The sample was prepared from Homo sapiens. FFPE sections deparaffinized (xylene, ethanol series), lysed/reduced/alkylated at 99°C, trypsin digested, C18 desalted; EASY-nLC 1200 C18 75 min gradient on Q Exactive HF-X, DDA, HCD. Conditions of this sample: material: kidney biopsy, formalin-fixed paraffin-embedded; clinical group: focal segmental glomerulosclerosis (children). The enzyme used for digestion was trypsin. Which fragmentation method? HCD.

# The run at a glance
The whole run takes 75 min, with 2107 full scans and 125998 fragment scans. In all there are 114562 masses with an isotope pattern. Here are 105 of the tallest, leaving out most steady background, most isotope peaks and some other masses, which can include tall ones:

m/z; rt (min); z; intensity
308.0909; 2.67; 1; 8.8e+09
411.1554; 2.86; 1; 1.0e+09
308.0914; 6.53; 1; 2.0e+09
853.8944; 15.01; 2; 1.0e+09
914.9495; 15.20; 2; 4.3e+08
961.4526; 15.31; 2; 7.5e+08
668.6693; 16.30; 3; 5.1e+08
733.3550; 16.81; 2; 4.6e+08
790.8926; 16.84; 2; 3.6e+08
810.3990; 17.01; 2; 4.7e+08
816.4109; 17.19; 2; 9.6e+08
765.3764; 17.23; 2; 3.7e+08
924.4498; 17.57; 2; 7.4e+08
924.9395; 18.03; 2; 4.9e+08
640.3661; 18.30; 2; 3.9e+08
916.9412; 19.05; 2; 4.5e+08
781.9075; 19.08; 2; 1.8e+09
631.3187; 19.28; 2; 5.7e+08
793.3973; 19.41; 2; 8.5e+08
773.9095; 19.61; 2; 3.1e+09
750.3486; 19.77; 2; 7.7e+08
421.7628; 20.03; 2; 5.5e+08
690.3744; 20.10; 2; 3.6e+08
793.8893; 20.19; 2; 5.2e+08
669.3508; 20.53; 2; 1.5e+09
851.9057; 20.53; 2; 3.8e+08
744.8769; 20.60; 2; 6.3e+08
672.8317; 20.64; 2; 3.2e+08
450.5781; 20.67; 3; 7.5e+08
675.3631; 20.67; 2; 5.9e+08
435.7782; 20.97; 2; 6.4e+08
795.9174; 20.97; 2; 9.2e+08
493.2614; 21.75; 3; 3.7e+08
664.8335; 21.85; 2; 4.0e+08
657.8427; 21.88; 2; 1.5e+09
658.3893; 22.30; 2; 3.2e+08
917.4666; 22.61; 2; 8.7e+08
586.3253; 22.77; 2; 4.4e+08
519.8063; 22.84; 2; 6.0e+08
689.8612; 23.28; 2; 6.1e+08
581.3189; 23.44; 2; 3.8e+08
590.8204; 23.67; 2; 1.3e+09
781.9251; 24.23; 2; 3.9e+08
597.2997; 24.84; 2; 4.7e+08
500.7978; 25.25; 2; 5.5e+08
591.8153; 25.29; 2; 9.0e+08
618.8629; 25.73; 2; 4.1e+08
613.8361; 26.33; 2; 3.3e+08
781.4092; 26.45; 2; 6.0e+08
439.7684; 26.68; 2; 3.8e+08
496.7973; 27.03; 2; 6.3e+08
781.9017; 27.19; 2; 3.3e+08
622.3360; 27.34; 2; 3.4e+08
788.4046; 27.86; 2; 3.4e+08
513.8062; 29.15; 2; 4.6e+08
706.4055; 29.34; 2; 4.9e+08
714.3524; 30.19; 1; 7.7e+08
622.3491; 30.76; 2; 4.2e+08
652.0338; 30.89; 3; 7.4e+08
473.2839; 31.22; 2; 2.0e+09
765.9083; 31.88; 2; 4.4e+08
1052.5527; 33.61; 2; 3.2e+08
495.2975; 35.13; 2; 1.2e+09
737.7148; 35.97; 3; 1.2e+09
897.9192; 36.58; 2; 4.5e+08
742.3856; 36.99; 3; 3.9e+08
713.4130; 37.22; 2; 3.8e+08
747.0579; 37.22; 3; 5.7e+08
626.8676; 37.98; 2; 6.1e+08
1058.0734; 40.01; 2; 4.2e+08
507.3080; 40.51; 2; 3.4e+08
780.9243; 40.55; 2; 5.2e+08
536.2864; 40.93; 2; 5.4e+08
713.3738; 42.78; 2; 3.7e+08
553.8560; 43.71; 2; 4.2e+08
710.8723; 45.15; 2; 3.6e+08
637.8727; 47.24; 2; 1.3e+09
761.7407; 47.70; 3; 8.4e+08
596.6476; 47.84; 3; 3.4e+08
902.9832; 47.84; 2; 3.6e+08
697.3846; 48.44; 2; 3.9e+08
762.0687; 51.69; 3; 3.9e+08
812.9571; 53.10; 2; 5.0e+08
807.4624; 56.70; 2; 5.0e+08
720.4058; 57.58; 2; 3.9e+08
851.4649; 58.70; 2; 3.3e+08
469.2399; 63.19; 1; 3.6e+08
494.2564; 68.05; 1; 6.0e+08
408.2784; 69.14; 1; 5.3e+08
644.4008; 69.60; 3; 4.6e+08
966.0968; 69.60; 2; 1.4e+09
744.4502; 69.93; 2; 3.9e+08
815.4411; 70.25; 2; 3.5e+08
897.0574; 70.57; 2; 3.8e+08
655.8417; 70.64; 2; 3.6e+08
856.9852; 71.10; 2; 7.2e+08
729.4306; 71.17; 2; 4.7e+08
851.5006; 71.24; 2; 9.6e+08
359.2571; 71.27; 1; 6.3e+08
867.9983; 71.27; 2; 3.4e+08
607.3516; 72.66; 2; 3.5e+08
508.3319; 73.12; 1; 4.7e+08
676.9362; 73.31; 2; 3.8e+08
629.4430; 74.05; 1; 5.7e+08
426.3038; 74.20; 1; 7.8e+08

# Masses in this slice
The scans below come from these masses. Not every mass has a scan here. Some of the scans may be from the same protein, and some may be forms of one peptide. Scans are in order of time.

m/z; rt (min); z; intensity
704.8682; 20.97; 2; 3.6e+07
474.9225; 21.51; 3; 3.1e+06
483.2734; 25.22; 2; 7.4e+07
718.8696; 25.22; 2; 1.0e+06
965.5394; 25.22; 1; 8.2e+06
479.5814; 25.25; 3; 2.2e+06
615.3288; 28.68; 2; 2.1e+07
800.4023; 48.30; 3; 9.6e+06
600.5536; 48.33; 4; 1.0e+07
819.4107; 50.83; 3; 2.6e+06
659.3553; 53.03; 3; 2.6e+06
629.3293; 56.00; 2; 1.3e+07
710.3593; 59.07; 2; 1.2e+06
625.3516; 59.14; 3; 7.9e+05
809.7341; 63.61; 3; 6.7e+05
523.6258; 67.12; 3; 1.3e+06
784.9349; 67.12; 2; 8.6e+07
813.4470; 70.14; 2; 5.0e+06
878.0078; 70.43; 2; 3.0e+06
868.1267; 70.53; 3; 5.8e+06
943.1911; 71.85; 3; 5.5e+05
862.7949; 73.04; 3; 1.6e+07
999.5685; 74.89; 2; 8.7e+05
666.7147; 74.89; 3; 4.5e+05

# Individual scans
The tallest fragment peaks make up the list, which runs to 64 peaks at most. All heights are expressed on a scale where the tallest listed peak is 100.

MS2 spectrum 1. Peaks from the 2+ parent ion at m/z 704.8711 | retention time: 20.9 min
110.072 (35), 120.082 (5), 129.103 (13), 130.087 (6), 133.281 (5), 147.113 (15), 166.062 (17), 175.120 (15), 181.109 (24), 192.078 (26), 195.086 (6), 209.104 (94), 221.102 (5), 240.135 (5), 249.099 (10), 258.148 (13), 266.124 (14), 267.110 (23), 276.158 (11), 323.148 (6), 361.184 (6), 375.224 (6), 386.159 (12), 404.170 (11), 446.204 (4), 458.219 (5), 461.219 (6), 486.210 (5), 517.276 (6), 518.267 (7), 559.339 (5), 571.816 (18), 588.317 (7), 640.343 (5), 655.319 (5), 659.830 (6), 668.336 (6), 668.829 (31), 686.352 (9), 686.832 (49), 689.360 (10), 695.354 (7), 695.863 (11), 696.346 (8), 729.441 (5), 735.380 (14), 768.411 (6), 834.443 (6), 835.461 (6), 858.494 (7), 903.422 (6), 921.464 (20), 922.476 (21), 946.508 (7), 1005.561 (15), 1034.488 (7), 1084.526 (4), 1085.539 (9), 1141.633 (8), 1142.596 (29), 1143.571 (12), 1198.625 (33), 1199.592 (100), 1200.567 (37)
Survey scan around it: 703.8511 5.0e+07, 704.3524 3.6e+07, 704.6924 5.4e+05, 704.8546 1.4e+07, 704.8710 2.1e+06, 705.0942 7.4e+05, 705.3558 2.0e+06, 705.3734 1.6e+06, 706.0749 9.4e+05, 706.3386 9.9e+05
Hits:
1. EHHFEGIALVEK - 0.99
From: Aldo-keto reductase family 7 member A3 (AKR7A3, O95154) (or a close relative)
Fragment matches: 147.113 (y1), 276.158 (y2), 375.224 (y3), 559.339 (y5), 729.441 (y7), 858.494 (y8), 1005.561 (y9), 571.816 (y10^2), 640.343 (y11^2), 267.110 (b2), 404.170 (b3), 461.219 (b8^2), 1034.488 (b9), 129.103 (y1-H2O), 130.087 (y1-NH3), 258.148 (y2-H2O), 249.099 (b2-H2O), 386.159 (b3-H2O), 903.422 (b8-H2O), 695.863 (parent-H2O^2), 696.346 (parent-NH3^2), 110.072 (imm H), 120.082 (imm F)

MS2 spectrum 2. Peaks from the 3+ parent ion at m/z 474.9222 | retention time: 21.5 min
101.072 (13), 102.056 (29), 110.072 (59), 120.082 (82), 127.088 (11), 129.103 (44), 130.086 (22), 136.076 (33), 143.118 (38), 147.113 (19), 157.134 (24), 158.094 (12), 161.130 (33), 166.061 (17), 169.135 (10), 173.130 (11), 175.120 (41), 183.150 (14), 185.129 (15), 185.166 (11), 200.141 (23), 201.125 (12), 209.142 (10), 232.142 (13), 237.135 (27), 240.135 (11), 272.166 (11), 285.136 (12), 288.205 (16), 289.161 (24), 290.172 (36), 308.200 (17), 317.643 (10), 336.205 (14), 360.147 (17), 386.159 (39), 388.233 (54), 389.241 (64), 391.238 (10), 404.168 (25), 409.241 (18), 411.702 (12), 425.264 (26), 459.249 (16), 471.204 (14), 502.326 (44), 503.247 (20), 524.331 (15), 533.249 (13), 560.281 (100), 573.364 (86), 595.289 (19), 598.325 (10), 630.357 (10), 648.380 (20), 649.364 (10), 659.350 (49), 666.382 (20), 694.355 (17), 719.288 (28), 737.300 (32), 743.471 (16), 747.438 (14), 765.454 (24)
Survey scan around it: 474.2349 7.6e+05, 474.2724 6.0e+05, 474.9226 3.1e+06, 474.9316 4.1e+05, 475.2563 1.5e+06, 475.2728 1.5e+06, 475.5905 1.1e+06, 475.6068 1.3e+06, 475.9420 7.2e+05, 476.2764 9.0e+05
Against scan 1, the neutral mass is about 14.02 Da heavier. Shared peaks include scan 1's b3 and y1. Moved by the same mass: scan 1's y2 to 290.172, y3 to 389.241, y5 to 573.364, y7 to 743.471.
Hits:
1. EHHFEGIALVE(me)K - 0.90
From: Aldo-keto reductase family 7 member A3 (AKR7A3, O95154) (or a close relative)
Fragment matches: 147.113 (y1), 290.172 (y2), 389.241 (y3), 502.326 (y4), 573.364 (y5), 743.471 (y7), 404.168 (b3), 737.300 (b6), 129.103 (y1-H2O), 130.086 (y1-NH3), 386.159 (b3-H2O), 719.288 (b6-H2O), 360.147 (b6-H2O^2), 102.056 (a1), 471.204 (HFEG internal), 110.072 (imm H), 120.082 (imm F)

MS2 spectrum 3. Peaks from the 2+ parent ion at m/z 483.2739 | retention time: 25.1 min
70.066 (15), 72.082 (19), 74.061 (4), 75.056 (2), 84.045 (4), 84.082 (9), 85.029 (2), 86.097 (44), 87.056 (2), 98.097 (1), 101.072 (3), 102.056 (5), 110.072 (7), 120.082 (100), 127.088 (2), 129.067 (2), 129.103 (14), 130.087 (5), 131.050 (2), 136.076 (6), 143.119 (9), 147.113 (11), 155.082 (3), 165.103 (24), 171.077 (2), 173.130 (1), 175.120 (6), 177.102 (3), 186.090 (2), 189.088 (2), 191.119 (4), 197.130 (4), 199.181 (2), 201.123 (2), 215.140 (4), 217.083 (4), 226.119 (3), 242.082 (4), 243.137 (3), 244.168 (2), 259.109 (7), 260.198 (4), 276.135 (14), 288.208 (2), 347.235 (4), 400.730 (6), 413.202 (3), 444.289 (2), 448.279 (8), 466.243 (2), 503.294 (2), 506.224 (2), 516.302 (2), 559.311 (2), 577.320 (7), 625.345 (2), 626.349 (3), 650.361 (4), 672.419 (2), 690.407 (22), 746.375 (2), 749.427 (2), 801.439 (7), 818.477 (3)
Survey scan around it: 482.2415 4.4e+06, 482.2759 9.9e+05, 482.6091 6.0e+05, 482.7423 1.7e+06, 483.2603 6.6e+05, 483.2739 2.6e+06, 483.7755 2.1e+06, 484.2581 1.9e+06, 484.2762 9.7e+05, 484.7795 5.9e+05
Hits:
1. FQLETSLK - 0.99
From: Aldo-keto reductase family 7 member A3 (AKR7A3, O95154)
Fragment matches: 147.113 (y1), 260.198 (y2), 347.235 (y3), 448.279 (y4), 577.320 (y5), 690.407 (y6), 276.135 (b2), 129.103 (y1-H2O), 130.087 (y1-NH3), 559.311 (y5-H2O), 801.439 (y7-NH3), 400.730 (y7-H2O^2), 259.109 (b2-NH3), 171.077 (TS-H2O internal), 173.130 (SL-CO internal), 189.088 (TS internal), 201.123 (SL internal), 215.140 (LE-CO internal), 243.137 (LE internal), 74.061 (imm T), 84.045 (imm E-H2O), 84.082 (imm K-NH3), 86.097 (imm L/I), 101.072 (imm Q), 102.056 (imm E), 120.082 (imm F)

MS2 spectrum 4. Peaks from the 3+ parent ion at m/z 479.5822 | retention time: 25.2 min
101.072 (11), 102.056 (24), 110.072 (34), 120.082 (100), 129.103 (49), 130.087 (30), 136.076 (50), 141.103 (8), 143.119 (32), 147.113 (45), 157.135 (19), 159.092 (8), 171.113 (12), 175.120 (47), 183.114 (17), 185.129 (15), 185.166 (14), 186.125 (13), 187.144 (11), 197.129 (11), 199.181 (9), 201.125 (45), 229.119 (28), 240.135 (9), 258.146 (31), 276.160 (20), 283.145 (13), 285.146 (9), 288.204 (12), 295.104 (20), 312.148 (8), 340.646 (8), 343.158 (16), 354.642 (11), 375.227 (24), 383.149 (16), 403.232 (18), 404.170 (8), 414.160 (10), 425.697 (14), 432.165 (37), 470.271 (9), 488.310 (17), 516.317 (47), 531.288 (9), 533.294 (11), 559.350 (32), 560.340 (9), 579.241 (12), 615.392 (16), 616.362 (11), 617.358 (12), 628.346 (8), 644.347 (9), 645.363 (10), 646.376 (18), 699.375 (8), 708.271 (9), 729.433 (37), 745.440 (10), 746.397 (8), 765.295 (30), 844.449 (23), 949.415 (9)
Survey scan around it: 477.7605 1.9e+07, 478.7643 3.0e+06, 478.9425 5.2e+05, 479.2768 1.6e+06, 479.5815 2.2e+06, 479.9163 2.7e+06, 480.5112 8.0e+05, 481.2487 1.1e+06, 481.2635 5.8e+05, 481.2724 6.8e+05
Against scan 1, this peptide measures about 28.00 Da heavier. The peaks in common include that scan's y1, y2, y3 and y5. Moved by the same mass: scan 1's b2 to 295.104, b3 to 432.165.
Hits:
1. (fo)-EHHFEGIALVEK - 0.85
From: Aldo-keto reductase family 7 member A3 (AKR7A3, O95154) (or a close relative)
Fragment matches: 147.113 (y1), 276.160 (y2), 375.227 (y3), 488.310 (y4), 559.350 (y5), 295.104 (b2), 432.165 (b3), 579.241 (b4), 708.271 (b5), 354.642 (b5^2), 765.295 (b6), 383.149 (b6^2), 949.415 (b8), 129.103 (y1-H2O), 130.087 (y1-NH3), 258.146 (y2-H2O), 414.160 (b3-H2O), 404.170 (a3), 102.056 (imm E), 110.072 (imm H), 120.082 (imm F)

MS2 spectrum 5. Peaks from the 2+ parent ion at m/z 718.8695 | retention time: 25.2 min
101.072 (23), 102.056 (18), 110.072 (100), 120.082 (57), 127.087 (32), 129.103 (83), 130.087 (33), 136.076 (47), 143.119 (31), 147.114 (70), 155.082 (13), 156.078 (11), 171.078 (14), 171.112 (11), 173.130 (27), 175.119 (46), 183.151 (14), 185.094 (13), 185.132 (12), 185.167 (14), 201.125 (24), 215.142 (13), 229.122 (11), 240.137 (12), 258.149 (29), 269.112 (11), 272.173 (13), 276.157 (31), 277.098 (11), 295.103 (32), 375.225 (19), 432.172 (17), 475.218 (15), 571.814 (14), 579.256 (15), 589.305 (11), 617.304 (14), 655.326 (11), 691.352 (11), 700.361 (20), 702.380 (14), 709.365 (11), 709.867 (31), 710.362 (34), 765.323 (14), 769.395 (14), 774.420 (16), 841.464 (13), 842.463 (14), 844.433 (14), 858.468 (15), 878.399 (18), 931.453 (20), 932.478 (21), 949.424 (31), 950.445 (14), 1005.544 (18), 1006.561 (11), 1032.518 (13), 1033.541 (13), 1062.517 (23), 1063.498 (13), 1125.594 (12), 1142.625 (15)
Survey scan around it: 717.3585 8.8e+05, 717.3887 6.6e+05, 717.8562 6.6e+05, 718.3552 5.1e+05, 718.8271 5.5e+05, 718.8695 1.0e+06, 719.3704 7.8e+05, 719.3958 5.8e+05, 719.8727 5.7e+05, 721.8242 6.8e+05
The same neutral mass as scan 4, in a different charge state and at about the same time. The peaks in common include scan 4's b2, b8, y1, y2 and y3.
Hits:
1. (fo)-EHHFEGIALVEK - 0.85
From: Aldo-keto reductase family 7 member A3 (AKR7A3, O95154) (or a close relative)
Fragment matches: 147.114 (y1), 276.157 (y2), 375.225 (y3), 1005.544 (y9), 1142.625 (y10), 571.814 (y10^2), 295.103 (b2), 949.424 (b8), 475.218 (b8^2), 1062.517 (b9), 129.103 (y1-H2O), 130.087 (y1-NH3), 258.149 (y2-H2O), 841.464 (y8-NH3), 1125.594 (y10-NH3), 277.098 (b2-H2O), 709.867 (parent-H2O^2), 710.362 (parent-NH3^2), 143.119 (GI-CO internal), 171.112 (GI internal), 102.056 (imm E), 110.072 (imm H), 120.082 (imm F), 842.463 (y8-NH3 13C)

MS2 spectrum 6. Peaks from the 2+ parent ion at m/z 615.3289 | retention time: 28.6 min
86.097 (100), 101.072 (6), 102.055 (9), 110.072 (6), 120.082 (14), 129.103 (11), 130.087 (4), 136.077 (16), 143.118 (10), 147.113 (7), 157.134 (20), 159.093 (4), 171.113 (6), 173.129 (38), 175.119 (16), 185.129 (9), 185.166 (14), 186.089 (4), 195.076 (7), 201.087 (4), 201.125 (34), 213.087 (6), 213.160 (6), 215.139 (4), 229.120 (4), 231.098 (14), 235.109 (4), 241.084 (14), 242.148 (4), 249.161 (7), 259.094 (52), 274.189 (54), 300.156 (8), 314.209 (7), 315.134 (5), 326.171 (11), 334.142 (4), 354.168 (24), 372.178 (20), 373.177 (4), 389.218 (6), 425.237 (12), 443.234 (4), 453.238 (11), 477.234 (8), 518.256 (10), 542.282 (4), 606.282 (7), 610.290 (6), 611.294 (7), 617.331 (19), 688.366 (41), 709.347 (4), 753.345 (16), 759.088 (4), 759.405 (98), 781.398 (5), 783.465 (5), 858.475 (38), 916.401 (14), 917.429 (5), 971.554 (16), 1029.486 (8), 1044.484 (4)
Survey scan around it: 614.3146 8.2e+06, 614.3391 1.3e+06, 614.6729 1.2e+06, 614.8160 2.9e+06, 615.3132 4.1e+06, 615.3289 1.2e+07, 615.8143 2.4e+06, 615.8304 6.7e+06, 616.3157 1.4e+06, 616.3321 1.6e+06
Hits:
1. EELVAAVEDVR - 0.99
From: Catenin alpha-1 (CTNNA1, P35221) (or a close relative)
Fragment matches: 175.119 (y1), 274.189 (y2), 389.218 (y3), 518.256 (y4), 617.331 (y5), 688.366 (y6), 759.405 (y7), 858.475 (y8), 971.554 (y9), 259.094 (b2), 372.178 (b3), 542.282 (b5), 300.156 (y5-H2O^2), 241.084 (b2-H2O), 354.168 (b3-H2O), 453.238 (b4-H2O), 102.055 (a1), 231.098 (a2), 143.118 (VA-CO internal), 171.113 (VA internal), 185.166 (LV-CO internal), 201.125 (VE-CO internal), 213.160 (LV internal), 229.120 (VE internal), 86.097 (imm L/I)

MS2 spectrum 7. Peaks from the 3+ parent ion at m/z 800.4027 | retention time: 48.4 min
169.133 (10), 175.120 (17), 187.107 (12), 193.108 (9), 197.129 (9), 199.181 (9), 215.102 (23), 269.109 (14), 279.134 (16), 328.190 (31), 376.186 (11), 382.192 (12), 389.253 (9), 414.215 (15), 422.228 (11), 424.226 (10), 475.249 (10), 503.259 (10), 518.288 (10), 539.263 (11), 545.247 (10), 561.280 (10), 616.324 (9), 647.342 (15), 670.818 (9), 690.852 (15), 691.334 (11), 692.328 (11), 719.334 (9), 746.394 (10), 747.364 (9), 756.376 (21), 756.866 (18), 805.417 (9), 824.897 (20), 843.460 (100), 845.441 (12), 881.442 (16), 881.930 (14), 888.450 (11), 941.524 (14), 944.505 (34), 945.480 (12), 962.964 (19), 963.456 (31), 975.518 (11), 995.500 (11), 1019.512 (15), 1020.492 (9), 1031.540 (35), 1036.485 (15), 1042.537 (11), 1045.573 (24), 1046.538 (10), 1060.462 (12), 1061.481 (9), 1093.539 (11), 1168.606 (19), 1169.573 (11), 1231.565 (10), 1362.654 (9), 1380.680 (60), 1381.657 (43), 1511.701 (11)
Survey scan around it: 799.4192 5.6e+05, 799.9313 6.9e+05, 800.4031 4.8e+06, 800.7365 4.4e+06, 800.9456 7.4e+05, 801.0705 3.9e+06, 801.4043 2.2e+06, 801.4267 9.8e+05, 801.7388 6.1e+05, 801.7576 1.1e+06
Hits:
1. VDLFYLHMPDHSTPVEETLR - 0.99
From: Aldo-keto reductase family 7 member A3 (AKR7A3, O95154)
Fragment matches: 175.120 (y1), 389.253 (y3), 518.288 (y4), 647.342 (y5), 746.394 (y6), 843.460 (y7), 422.228 (y7^2), 944.505 (y8), 1031.540 (y9), 1168.606 (y10), 1380.680 (y12), 690.852 (y12^2), 1511.701 (y13), 756.376 (y13^2), 824.897 (y14^2), 881.442 (y15^2), 962.964 (y16^2), 1036.485 (y17^2), 691.334 (y17^3), 215.102 (b2), 328.190 (b3), 475.249 (b4), 888.450 (b7), 1019.512 (b8), 1231.565 (b10), 1362.654 (y12-H2O), 747.364 (y13-H2O^2), 719.334 (b12-H2O^2), 187.107 (a2), 169.133 (PV-CO internal), 197.129 (PV internal), 269.109 (HM internal), 376.186 (DLF internal), 382.192 (LHM internal), 414.215 (YLH internal), 424.226 (LFY internal), 561.280 (FYLH internal)

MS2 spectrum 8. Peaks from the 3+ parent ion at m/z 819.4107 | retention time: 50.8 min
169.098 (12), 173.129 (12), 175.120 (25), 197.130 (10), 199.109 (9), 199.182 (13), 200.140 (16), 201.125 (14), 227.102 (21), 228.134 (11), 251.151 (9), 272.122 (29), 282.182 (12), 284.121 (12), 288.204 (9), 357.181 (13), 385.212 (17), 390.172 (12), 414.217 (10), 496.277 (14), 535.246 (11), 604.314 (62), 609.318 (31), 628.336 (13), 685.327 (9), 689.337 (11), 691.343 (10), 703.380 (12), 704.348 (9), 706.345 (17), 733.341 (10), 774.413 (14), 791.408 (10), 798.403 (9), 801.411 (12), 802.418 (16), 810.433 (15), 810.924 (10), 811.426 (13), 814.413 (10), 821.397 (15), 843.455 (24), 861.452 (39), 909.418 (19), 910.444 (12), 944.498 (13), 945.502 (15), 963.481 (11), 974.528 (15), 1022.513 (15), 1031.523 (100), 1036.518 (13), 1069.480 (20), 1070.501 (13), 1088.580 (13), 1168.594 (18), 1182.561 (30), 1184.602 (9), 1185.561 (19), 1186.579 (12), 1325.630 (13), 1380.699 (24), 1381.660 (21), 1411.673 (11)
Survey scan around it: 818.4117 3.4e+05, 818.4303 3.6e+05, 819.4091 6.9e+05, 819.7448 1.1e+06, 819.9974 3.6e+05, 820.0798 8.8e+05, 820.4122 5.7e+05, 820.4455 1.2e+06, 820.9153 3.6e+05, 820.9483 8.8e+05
Hits:
1. TGPFAEHSNQLWNISAVPSWSK - 0.85
Fragment matches: 604.314 (y5), 703.380 (y6), 774.413 (y7), 861.452 (y8), 974.528 (y9), 1088.580 (y10), 1069.480 (b10), 535.246 (b10^2), 1182.561 (b11), 733.341 (b13-NH3^2), 228.134 (a3), 414.217 (LWN internal)

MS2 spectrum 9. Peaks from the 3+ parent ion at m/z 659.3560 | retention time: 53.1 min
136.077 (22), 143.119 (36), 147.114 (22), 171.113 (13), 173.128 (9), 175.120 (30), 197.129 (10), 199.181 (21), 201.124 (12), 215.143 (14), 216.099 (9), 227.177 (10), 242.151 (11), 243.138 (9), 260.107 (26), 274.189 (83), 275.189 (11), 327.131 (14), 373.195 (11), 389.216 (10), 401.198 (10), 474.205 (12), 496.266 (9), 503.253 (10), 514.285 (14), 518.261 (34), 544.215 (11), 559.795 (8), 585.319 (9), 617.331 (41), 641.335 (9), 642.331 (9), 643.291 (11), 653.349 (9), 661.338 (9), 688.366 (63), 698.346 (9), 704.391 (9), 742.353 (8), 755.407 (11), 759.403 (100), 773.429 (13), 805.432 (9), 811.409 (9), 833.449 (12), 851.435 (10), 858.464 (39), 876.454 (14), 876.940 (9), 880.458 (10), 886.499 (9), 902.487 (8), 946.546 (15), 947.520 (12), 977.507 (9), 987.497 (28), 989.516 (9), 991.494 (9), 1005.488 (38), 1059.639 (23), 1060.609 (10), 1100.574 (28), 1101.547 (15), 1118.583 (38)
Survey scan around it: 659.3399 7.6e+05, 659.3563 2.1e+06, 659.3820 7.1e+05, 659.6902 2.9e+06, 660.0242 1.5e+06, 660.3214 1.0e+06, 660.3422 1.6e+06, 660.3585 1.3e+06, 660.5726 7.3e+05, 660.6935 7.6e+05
Compared with scan 6, this peptide measures about 746.40 Da heavier. Shared peaks include scan 6's y1, y2, y3, y4, y5, y6, y7 and y8. Moved by the same mass: scan 6's b2 to 1005.488 (b8 here), b3 to 1118.583 (b9 here).
Hits:
1. ESQFLK(me)EELVAAVEDVR - 0.60
2. ESQFLKE(me)ELVAAVEDVR - 0.20
These differ only in where the modification sits.
From: Catenin alpha-1 (CTNNA1, P35221)
Fragment matches, taking the likeliest candidate: 175.120 (y1), 274.189 (y2), 389.216 (y3), 518.261 (y4), 617.331 (y5), 688.366 (y6), 759.403 (y7), 858.464 (y8), 876.454 (b7), 1005.488 (b8), 503.253 (b8^2), 1118.583 (b9), 559.795 (b9^2), 327.131 (b3-H2O), 474.205 (b4-H2O), 987.497 (b8-H2O), 1100.574 (b9-H2O), 1101.547 (b9-NH3), 653.349 (parent-H2O^3), 143.119 (VA-CO internal), 171.113 (VA internal), 216.099 (SQ internal), 242.151 (VAA internal)

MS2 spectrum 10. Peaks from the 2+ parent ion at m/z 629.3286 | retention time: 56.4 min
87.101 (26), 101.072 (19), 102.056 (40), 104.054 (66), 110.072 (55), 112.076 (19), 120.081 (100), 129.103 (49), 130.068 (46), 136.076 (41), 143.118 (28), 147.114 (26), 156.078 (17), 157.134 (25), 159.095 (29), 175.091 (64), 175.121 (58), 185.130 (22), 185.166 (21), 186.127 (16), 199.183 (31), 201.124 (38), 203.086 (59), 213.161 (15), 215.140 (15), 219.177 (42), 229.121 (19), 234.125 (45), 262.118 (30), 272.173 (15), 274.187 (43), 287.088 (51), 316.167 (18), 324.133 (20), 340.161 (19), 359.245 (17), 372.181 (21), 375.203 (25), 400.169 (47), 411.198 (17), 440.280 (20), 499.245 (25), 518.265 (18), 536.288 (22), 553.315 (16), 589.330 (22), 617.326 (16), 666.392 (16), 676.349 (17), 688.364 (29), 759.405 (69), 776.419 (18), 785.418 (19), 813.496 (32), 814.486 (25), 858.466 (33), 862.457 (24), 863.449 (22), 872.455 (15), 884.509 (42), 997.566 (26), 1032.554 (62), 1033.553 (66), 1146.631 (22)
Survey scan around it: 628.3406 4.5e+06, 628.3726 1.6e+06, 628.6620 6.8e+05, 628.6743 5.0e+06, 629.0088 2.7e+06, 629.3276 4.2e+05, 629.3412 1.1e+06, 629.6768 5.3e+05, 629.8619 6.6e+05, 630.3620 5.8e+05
Compared with scan 6, this peptide measures about 28.00 Da heavier. Shared peaks include scan 6's y1, y2, y4, y5, y6, y7 and y8. Moved by the same mass: scan 6's b2 to 287.088, b3 to 400.169.
Hits:
1. (fo)-EELVAAVEDVR - 0.90
From: Catenin alpha-1 (CTNNA1, P35221) (or a close relative)
Fragment matches: 175.121 (y1), 274.187 (y2), 518.265 (y4), 617.326 (y5), 688.364 (y6), 759.405 (y7), 858.466 (y8), 287.088 (b2), 400.169 (b3), 499.245 (b4), 372.181 (a3), 102.056 (imm E)

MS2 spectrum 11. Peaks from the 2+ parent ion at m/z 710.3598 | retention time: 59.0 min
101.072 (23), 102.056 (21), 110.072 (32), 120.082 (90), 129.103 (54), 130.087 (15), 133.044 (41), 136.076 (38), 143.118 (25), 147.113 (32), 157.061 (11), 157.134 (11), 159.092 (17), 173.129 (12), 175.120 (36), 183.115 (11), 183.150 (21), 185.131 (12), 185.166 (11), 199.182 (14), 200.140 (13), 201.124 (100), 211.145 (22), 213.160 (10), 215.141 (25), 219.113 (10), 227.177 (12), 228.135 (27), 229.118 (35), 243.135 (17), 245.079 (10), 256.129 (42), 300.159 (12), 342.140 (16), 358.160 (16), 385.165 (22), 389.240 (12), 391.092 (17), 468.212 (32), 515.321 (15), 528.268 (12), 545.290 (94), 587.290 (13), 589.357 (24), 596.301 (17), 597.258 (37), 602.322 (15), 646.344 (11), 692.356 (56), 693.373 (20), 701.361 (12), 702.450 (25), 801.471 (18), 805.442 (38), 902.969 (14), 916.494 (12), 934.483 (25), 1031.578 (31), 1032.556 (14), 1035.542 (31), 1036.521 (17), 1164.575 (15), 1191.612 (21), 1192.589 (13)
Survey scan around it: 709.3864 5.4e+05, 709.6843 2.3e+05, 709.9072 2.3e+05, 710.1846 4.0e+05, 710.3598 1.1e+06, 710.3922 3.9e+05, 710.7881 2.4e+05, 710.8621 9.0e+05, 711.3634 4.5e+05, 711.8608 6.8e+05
Hits:
1. (fo)-QVETELFPC(cam)LR - 0.90
From: Aldo-keto reductase family 7 member A3 (AKR7A3, O95154) (or a close relative)
Fragment matches: 175.120 (y1), 545.290 (y4), 692.356 (y5), 805.442 (y6), 934.483 (y7), 1035.542 (y8), 1164.575 (y9), 157.061 (b1), 256.129 (b2), 468.212 (b4-H2O), 597.258 (b5-H2O), 228.135 (a2), 101.072 (imm Q), 102.056 (imm E), 120.082 (imm F), 133.044 (imm C(cam))

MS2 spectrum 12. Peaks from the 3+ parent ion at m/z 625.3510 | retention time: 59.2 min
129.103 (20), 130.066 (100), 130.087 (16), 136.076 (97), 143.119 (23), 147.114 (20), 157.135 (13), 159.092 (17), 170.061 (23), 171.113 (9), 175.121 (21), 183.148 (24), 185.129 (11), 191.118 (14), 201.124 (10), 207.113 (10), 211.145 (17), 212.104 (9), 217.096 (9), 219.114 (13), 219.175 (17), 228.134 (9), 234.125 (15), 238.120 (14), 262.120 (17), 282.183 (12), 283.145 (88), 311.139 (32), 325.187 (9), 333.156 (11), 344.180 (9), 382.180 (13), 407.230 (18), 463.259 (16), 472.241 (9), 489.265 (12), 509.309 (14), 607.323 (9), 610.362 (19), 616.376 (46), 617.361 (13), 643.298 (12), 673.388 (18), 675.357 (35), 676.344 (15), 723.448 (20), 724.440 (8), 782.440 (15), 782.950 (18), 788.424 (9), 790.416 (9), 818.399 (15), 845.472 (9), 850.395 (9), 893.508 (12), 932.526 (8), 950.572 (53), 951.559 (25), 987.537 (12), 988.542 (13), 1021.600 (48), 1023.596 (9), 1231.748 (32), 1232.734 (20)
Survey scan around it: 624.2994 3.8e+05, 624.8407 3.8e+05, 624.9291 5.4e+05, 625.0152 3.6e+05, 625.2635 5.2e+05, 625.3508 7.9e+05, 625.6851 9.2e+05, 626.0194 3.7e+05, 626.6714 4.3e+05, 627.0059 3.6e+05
Hits:
1. FYAFNPLAGGLLTGK(me)YK - 0.85
From: Aldo-keto reductase family 7 member A3 (AKR7A3, O95154)
Fragment matches: 147.114 (y1), 509.309 (y4), 610.362 (y5), 723.448 (y6), 950.572 (y9), 1021.600 (y10), 1231.748 (y12), 616.376 (y12^2), 673.388 (y13^2), 782.440 (y15^2), 311.139 (b2), 382.180 (b3), 643.298 (b5), 129.103 (y1-H2O), 130.087 (y1-NH3), 283.145 (a2), 143.119 (GL-CO internal), 157.135 (LA-CO internal), 171.113 (GL internal), 183.148 (PL-CO internal), 185.129 (LA internal), 191.118 (AF-CO internal), 211.145 (PL internal), 212.104 (NP internal), 219.114 (AF internal), 228.134 (GGL internal), 234.125 (FN-CO internal), 262.120 (FN internal), 282.183 (PLA internal), 325.187 (NPL internal), 333.156 (AFN internal), 136.076 (imm Y)

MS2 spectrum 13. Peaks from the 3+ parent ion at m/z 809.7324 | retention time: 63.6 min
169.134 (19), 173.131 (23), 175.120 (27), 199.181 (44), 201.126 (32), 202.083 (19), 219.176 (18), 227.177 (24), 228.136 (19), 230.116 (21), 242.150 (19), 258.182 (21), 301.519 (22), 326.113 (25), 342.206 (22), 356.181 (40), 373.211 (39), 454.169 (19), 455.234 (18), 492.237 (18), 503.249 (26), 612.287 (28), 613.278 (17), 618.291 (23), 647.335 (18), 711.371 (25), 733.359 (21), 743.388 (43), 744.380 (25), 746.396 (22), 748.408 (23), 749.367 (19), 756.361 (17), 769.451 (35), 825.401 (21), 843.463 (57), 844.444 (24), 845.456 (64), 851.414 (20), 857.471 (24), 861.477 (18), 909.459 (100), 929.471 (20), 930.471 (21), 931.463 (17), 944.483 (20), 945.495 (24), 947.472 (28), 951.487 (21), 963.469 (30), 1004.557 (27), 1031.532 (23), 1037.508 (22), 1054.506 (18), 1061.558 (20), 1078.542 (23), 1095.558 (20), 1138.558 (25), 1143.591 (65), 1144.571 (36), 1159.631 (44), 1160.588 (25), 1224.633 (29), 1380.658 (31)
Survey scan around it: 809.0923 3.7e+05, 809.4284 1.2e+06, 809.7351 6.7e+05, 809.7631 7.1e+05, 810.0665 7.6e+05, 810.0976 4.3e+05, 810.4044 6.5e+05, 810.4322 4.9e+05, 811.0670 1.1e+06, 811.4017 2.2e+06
Compared with scan 7, this peptide measures about 27.99 Da heavier. Recurring here: that scan's y1, y5, y6, y7, y9, y12 and y13^2. Moved by the same mass: that scan's b3 to 356.181, b4 to 503.249.
Hits:
1. (fo)-VDLFYLHMPDHSTPVEETLR - 0.85
From: Aldo-keto reductase family 7 member A3 (AKR7A3, O95154)
Fragment matches: 175.120 (y1), 647.335 (y5), 746.396 (y6), 843.463 (y7), 1031.532 (y9), 1380.658 (y12), 756.361 (y13^2), 356.181 (b3), 503.249 (b4), 1144.571 (b9)

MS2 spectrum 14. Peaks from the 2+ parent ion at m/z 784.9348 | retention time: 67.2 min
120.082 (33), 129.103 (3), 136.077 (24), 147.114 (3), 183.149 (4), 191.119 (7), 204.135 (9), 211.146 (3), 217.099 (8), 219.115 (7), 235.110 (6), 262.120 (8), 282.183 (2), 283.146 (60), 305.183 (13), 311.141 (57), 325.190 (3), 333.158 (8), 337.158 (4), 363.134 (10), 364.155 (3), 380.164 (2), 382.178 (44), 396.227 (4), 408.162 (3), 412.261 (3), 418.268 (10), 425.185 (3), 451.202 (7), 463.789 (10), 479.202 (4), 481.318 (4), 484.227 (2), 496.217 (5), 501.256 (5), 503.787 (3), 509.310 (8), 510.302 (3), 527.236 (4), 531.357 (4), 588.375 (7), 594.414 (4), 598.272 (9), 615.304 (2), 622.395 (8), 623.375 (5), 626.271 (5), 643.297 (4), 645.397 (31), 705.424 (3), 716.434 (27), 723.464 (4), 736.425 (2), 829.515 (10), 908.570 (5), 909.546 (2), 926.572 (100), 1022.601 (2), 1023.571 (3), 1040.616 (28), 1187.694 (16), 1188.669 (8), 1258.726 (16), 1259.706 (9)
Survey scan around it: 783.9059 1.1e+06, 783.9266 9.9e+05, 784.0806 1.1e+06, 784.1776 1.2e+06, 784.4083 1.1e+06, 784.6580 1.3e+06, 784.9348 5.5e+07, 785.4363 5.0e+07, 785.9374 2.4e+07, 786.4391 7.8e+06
Against scan 12, this peptide measures about 305.18 Da lighter. The peaks in common include that scan's b2, b3, b5 and y1. Moved by the same mass: that scan's y4 to 204.135 (y2 here), y5 to 305.183 (y3 here), y6 to 418.268 (y4 here), y9 to 645.397 (y7 here), y10 to 716.434 (y8 here).
Hits:
1. FYAFNPLAGGLLTGK - 0.99
From: Aldo-keto reductase family 7 member A3 (AKR7A3, O95154)
Fragment matches: 147.114 (y1), 204.135 (y2), 305.183 (y3), 418.268 (y4), 531.357 (y5), 588.375 (y6), 645.397 (y7), 716.434 (y8), 829.515 (y9), 926.572 (y10), 463.789 (y10^2), 1040.616 (y11), 1187.694 (y12), 1258.726 (y13), 311.141 (b2), 382.178 (b3), 643.297 (b5), 129.103 (y1-H2O), 908.570 (y10-H2O), 909.546 (y10-NH3), 1022.601 (y11-H2O), 626.271 (b5-NH3), 283.146 (a2), 183.149 (PL-CO internal), 191.119 (AF-CO internal), 211.146 (PL internal), 219.115 (AF internal), 235.110 (YA internal), 262.120 (FN internal), 282.183 (PLA internal), 325.190 (NPL internal), 333.158 (AFN internal), 396.227 (NPLA internal), 509.310 (PLAGGL internal), 120.082 (imm F), 136.077 (imm Y)

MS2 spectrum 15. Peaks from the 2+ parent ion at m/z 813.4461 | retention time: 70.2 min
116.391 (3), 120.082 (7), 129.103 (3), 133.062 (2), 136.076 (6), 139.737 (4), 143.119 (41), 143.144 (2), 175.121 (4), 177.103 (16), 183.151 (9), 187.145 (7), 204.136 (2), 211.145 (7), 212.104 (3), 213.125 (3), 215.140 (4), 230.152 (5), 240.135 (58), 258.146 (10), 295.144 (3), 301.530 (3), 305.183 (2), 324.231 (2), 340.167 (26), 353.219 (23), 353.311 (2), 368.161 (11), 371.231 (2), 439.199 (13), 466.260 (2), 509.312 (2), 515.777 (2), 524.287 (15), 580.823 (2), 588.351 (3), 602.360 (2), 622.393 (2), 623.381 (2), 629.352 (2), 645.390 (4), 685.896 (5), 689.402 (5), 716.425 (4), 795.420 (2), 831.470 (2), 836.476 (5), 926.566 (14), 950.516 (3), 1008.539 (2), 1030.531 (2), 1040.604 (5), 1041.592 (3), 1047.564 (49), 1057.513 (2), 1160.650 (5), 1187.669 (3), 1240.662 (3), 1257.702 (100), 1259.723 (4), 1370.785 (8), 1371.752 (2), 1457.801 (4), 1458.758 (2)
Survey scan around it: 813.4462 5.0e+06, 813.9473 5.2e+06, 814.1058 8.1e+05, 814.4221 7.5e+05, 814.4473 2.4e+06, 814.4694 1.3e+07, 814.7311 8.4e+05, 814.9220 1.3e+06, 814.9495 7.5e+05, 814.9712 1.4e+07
Compared with scan 14, the neutral mass is about 57.02 Da heavier. The peaks in common include that scan's y2, y3, y7, y8, y10, y11 and y12. Moved by the same mass: that scan's b2 to 368.161, b3 to 439.199.
Hits:
1. (cam)-FYAFNPLAGGLLTGK - 0.75
From: Aldo-keto reductase family 7 member A3 (AKR7A3, O95154), if the peptide is right
Fragment matches: 204.136 (y2), 305.183 (y3), 645.390 (y7), 716.425 (y8), 926.566 (y10), 1040.604 (y11), 1187.669 (y12), 368.161 (b2), 439.199 (b3), 129.103 (y1-H2O), 177.103 (a1), 340.167 (a2), 509.312 (PLAGGL internal), 120.082 (imm F), 136.076 (imm Y)

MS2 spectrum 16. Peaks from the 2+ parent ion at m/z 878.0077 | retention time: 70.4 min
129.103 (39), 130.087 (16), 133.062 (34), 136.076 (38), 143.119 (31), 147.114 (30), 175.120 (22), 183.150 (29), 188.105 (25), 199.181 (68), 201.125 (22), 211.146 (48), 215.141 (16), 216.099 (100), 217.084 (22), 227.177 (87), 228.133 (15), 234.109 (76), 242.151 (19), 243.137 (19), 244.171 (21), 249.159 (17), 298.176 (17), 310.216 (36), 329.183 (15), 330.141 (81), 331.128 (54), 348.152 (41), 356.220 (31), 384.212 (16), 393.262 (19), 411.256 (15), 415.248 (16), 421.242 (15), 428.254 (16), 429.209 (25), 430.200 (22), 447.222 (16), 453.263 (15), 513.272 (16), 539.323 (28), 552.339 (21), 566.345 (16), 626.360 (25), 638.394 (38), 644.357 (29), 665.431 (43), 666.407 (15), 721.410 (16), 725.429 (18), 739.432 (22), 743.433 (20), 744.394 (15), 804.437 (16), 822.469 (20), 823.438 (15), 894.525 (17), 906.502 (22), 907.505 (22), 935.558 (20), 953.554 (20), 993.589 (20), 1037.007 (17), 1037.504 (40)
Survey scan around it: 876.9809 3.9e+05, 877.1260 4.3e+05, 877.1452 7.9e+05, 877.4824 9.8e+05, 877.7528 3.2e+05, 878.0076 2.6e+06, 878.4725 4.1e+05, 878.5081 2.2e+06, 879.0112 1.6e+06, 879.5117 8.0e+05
Hits:
1. LLEPLVTQVTTLVNTN - 0.99
From: Catenin alpha-1 (CTNNA1, P35221)
Fragment matches: 133.062 (y1), 234.109 (y2), 348.152 (y3), 447.222 (y4), 227.177 (b2), 356.220 (b3), 453.263 (b4), 566.345 (b5), 665.431 (b6), 894.525 (b8), 993.589 (b9), 216.099 (y2-H2O), 217.084 (y2-NH3), 330.141 (y3-H2O), 331.128 (y3-NH3), 429.209 (y4-H2O), 430.200 (y4-NH3), 744.394 (y7-H2O), 199.181 (a2), 183.150 (PL-CO internal), 201.125 (VT internal), 211.146 (PL internal), 215.141 (TL internal), 228.133 (QV internal), 310.216 (PLV internal), 329.183 (VTQ internal), 428.254 (VTQV internal), 539.323 (PLVTQ internal), 638.394 (PLVTQV internal)

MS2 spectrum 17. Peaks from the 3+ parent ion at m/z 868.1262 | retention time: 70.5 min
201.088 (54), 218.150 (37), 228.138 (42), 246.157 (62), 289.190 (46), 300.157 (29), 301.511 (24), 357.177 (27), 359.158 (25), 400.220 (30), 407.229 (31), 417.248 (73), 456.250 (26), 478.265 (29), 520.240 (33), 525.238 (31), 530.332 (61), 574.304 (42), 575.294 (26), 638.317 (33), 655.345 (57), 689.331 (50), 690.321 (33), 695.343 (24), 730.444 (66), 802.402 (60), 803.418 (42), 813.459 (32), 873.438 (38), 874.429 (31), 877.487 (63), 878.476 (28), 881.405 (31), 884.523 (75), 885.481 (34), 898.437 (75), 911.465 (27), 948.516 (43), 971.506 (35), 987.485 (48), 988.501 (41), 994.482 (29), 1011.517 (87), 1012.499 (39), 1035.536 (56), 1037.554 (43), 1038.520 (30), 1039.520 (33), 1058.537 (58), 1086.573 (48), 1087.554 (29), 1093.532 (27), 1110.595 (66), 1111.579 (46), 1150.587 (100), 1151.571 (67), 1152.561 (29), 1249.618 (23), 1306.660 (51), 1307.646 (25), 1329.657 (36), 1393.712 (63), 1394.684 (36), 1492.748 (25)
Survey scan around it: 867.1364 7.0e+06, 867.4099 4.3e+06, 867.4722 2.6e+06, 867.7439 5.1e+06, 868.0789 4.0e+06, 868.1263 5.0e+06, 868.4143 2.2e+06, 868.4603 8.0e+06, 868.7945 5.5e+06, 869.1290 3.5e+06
Hits:
1. AEVQNLGGELVVSGVDSAM(ox)SLIQAAK - 0.99
From: Catenin alpha-1 (CTNNA1, P35221)
Fragment matches: 218.150 (y2), 289.190 (y3), 417.248 (y4), 530.332 (y5), 730.444 (y7), 877.487 (y8), 948.516 (y9), 1035.536 (y10), 1150.587 (y11), 1306.660 (y13), 1393.712 (y14), 1492.748 (y15), 201.088 (b2), 300.157 (b3), 655.345 (b6), 898.437 (b9), 1011.517 (b10), 1110.595 (b11), 400.220 (y4-NH3), 884.523 (y9-CH4SO), 525.238 (b5-NH3), 638.317 (b6-NH3), 695.343 (b7-NH3), 881.405 (b9-NH3), 994.482 (b10-NH3), 1093.532 (b11-NH3), 228.138 (VQ internal), 357.177 (EVQ internal), 359.158 (SGVD internal)

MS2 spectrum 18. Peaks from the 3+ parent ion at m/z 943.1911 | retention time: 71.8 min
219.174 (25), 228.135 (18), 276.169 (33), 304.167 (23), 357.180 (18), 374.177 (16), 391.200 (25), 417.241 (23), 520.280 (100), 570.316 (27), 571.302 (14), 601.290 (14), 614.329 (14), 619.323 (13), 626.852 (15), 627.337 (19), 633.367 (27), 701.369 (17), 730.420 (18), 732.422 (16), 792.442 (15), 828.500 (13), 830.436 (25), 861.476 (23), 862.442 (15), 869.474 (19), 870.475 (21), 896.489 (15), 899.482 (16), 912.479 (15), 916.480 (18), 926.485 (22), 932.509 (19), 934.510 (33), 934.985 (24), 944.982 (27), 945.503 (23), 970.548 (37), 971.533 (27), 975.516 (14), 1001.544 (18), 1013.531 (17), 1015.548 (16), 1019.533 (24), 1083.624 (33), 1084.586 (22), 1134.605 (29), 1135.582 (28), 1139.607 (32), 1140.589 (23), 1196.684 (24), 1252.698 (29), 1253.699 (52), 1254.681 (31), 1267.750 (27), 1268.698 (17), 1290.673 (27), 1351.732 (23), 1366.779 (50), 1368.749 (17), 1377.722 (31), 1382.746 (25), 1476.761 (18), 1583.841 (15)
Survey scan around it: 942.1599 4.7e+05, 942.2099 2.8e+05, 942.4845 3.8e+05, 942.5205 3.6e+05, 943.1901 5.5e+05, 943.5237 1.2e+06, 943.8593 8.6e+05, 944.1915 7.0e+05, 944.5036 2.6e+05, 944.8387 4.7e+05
Hits:
1. VK(me)AEVQNLGGELVVSGVDSAMSLIQAAK - 0.20
2. VKAEVQNLGGE(me)LVVSGVDSAMSLIQAAK - 0.05
3. VKAE(me)VQNLGGELVVSGVDSAMSLIQAAK - 0.05
These differ only in where the modification sits.
From: Catenin alpha-1 (CTNNA1, P35221), if the peptide is right
Fragment matches, taking the likeliest candidate: 417.241 (y4), 861.476 (y8), 932.509 (y9), 1134.605 (y11), 1290.673 (y13), 1377.722 (y14), 1476.761 (y15), 1139.607 (b11), 570.316 (b11^2), 1252.698 (b12), 626.852 (b12^2), 1351.732 (b13), 1001.544 (y10-H2O), 1135.582 (y23-NH3^2), 896.489 (b18-NH3^2), 975.516 (b20-NH3^2), 1140.589 (b23-H2O^2), 228.135 (LGG internal), 357.180 (EVQ internal)

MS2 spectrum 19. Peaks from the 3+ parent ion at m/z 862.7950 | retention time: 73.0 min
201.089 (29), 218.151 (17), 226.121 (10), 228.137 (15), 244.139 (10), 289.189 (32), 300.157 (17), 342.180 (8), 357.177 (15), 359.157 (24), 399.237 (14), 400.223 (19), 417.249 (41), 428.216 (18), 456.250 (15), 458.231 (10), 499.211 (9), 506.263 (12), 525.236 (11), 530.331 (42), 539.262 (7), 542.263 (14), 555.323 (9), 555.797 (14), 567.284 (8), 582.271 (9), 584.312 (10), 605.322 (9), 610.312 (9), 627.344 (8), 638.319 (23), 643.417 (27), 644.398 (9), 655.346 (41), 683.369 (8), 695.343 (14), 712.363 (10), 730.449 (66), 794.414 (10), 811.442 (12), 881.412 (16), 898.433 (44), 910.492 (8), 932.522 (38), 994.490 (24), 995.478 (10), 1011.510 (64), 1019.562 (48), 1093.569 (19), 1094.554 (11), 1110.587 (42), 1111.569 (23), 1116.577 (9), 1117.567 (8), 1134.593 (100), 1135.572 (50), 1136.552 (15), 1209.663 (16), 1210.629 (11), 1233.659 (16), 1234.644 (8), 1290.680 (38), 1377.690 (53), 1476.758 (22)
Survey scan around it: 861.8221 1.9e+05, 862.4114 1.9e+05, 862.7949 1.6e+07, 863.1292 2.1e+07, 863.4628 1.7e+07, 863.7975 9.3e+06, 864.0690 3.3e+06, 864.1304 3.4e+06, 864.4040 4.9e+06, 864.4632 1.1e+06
Relative to scan 17, the neutral mass is about 15.99 Da lighter. The peaks in common include that scan's b9, b10, b11, y2, y3, y4, y5 and y7. Moved by the same mass: that scan's y9 to 932.522, y10 to 1019.562, y11 to 1134.593, y13 to 1290.680.
Hits:
1. AEVQNLGGELVVSGVDSAMSLIQAAK - 0.99
From: Catenin alpha-1 (CTNNA1, P35221)
Fragment matches: 218.151 (y2), 289.189 (y3), 417.249 (y4), 530.331 (y5), 643.417 (y6), 730.449 (y7), 932.522 (y9), 1019.562 (y10), 1134.593 (y11), 1233.659 (y12), 1290.680 (y13), 201.089 (b2), 300.157 (b3), 428.216 (b4), 542.263 (b5), 655.346 (b6), 712.363 (b7), 898.433 (b9), 1011.510 (b10), 1110.587 (b11), 1209.663 (b12), 399.237 (y4-H2O), 400.223 (y4-NH3), 1116.577 (y11-H2O), 1117.567 (y11-NH3), 525.236 (b5-NH3), 638.319 (b6-NH3), 695.343 (b7-NH3), 881.412 (b9-NH3), 994.490 (b10-NH3), 1093.569 (b11-NH3), 228.137 (VQ internal), 342.180 (VQN internal), 357.177 (EVQ internal), 359.157 (SGVD internal)

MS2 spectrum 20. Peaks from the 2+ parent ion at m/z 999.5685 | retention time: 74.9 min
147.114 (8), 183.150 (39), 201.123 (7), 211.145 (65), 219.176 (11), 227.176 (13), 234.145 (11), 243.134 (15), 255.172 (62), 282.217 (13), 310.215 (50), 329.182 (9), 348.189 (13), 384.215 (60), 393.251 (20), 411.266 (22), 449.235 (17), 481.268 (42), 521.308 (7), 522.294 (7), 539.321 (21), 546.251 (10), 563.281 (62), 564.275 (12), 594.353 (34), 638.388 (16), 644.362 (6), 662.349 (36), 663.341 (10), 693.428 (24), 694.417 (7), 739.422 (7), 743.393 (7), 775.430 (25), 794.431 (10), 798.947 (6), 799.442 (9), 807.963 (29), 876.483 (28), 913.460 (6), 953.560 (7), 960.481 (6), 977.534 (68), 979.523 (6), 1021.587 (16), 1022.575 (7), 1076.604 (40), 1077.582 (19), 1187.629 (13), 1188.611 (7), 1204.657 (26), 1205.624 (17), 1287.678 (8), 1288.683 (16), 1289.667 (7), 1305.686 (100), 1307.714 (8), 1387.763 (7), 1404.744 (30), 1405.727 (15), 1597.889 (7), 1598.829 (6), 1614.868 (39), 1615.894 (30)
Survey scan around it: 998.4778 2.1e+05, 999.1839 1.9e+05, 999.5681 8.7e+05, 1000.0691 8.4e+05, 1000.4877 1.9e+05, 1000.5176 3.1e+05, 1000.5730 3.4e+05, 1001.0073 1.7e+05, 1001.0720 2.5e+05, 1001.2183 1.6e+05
Hits:
1. (fo)-LLEPLVTQVTTLVNTNSK - 0.90
From: Catenin alpha-1 (CTNNA1, P35221)
Fragment matches: 147.114 (y1), 234.145 (y2), 348.189 (y3), 449.235 (y4), 563.281 (y5), 662.349 (y6), 775.430 (y7), 876.483 (y8), 977.534 (y9), 1076.604 (y10), 1204.657 (y11), 807.963 (y15^2), 255.172 (b2), 384.215 (b3), 481.268 (b4), 594.353 (b5), 693.428 (b6), 1021.587 (b9), 546.251 (y5-NH3), 1187.629 (y11-NH3), 1287.678 (y12-H2O), 1288.683 (y12-NH3), 1387.763 (y13-NH3), 1597.889 (y15-NH3), 798.947 (y15-H2O^2), 799.442 (y15-NH3^2), 227.176 (a2), 183.150 (PL-CO internal), 201.123 (VT internal), 211.145 (PL internal), 243.134 (LE internal), 310.215 (PLV internal), 329.182 (VTQ internal), 539.321 (PLVTQ internal), 638.388 (PLVTQV internal)

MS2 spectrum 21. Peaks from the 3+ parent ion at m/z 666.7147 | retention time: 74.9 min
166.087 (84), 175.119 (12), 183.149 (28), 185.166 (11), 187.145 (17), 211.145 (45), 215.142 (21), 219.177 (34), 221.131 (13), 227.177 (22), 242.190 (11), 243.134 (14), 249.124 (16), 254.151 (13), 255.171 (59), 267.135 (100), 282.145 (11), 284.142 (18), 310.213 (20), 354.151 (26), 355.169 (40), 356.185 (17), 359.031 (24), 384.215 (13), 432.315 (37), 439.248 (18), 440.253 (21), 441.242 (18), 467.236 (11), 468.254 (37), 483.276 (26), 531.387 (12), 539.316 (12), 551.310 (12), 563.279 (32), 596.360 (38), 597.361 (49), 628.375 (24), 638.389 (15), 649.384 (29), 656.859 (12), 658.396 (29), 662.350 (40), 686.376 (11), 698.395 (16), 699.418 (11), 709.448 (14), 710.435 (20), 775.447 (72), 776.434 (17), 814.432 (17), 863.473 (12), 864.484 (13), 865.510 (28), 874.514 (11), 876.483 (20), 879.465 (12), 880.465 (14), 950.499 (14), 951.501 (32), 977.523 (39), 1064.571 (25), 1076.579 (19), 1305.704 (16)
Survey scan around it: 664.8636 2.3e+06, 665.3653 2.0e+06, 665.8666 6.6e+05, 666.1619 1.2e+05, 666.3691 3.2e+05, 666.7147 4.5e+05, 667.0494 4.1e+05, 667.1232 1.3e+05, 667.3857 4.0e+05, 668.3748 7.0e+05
Hits:
1. (fo)-LLEPLVTQVTTLVNTNSK - 0.35
From: Catenin alpha-1 (CTNNA1, P35221), if the peptide is right
Fragment matches: 563.279 (y5), 282.145 (y5^2), 662.350 (y6), 876.483 (y8), 977.523 (y9), 1305.704 (y12), 255.171 (b2), 384.215 (b3), 166.087 (y3-NH3^2), 863.473 (y16-H2O^2), 227.177 (a2), 310.213 (PLV internal), 539.316 (PLVTQ internal), 638.389 (PLVTQV internal)

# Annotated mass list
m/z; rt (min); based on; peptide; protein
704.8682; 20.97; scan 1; EHHFEGIALVEK; AKR7A3 (or a close relative)
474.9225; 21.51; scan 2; EHHFEGIALVE(me)K; AKR7A3 (or a close relative)
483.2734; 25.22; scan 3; FQLETSLK; AKR7A3
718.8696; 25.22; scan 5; (fo)-EHHFEGIALVEK; AKR7A3 (or a close relative)
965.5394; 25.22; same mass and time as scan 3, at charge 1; FQLETSLK; AKR7A3
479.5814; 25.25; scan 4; (fo)-EHHFEGIALVEK; AKR7A3 (or a close relative)
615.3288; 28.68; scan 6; EELVAAVEDVR; CTNNA1 (or a close relative)
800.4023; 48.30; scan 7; VDLFYLHMPDHSTPVEETLR; AKR7A3
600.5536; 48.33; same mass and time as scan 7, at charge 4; VDLFYLHMPDHSTPVEETLR; AKR7A3
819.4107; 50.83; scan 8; TGPFAEHSNQLWNISAVPSWSK; -
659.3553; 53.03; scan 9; ESQFLK(me)EELVAAVEDVR (site uncertain); CTNNA1
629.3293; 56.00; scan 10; (fo)-EELVAAVEDVR; CTNNA1 (or a close relative)
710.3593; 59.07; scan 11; (fo)-QVETELFPC(cam)LR; AKR7A3 (or a close relative)
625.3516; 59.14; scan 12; FYAFNPLAGGLLTGK(me)YK; AKR7A3
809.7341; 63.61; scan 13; (fo)-VDLFYLHMPDHSTPVEETLR; AKR7A3
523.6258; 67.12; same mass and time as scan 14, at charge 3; FYAFNPLAGGLLTGK; AKR7A3
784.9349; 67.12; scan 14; FYAFNPLAGGLLTGK; AKR7A3
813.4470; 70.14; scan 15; (cam)-FYAFNPLAGGLLTGK (uncertain); AKR7A3, if the peptide is right
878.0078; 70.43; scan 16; LLEPLVTQVTTLVNTN; CTNNA1
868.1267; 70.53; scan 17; AEVQNLGGELVVSGVDSAM(ox)SLIQAAK; CTNNA1
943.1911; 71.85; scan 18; VK(me)AEVQNLGGELVVSGVDSAMSLIQAAK (only a guess); CTNNA1, if the peptide is right
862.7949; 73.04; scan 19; AEVQNLGGELVVSGVDSAMSLIQAAK; CTNNA1
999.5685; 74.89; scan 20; (fo)-LLEPLVTQVTTLVNTNSK; CTNNA1
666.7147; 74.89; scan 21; (fo)-LLEPLVTQVTTLVNTNSK (only a guess); CTNNA1, if the peptide is right

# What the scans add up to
- Scans 1, 2, 3, 4, 5, 7, 11, 12, 13 and 14: 6 peptides of Aldo-keto reductase family 7 member A3 (AKR7A3, O95154). These scans cover residues 93-100, 107-126, 178-188, 194-210 and 239-250 of its 331 residues. 2 of the peptides could also come from a close relative. Scan 15 may belong here too.
- Scans 6, 9, 10, 16, 17, 19 and 20: 5 peptides of Catenin alpha-1 (CTNNA1, P35221). These scans cover residues 28-45, 82-98 and 798-823 of its 906 residues. 1 of the peptides could also come from a close relative. Scans 18 and 21 may belong here too.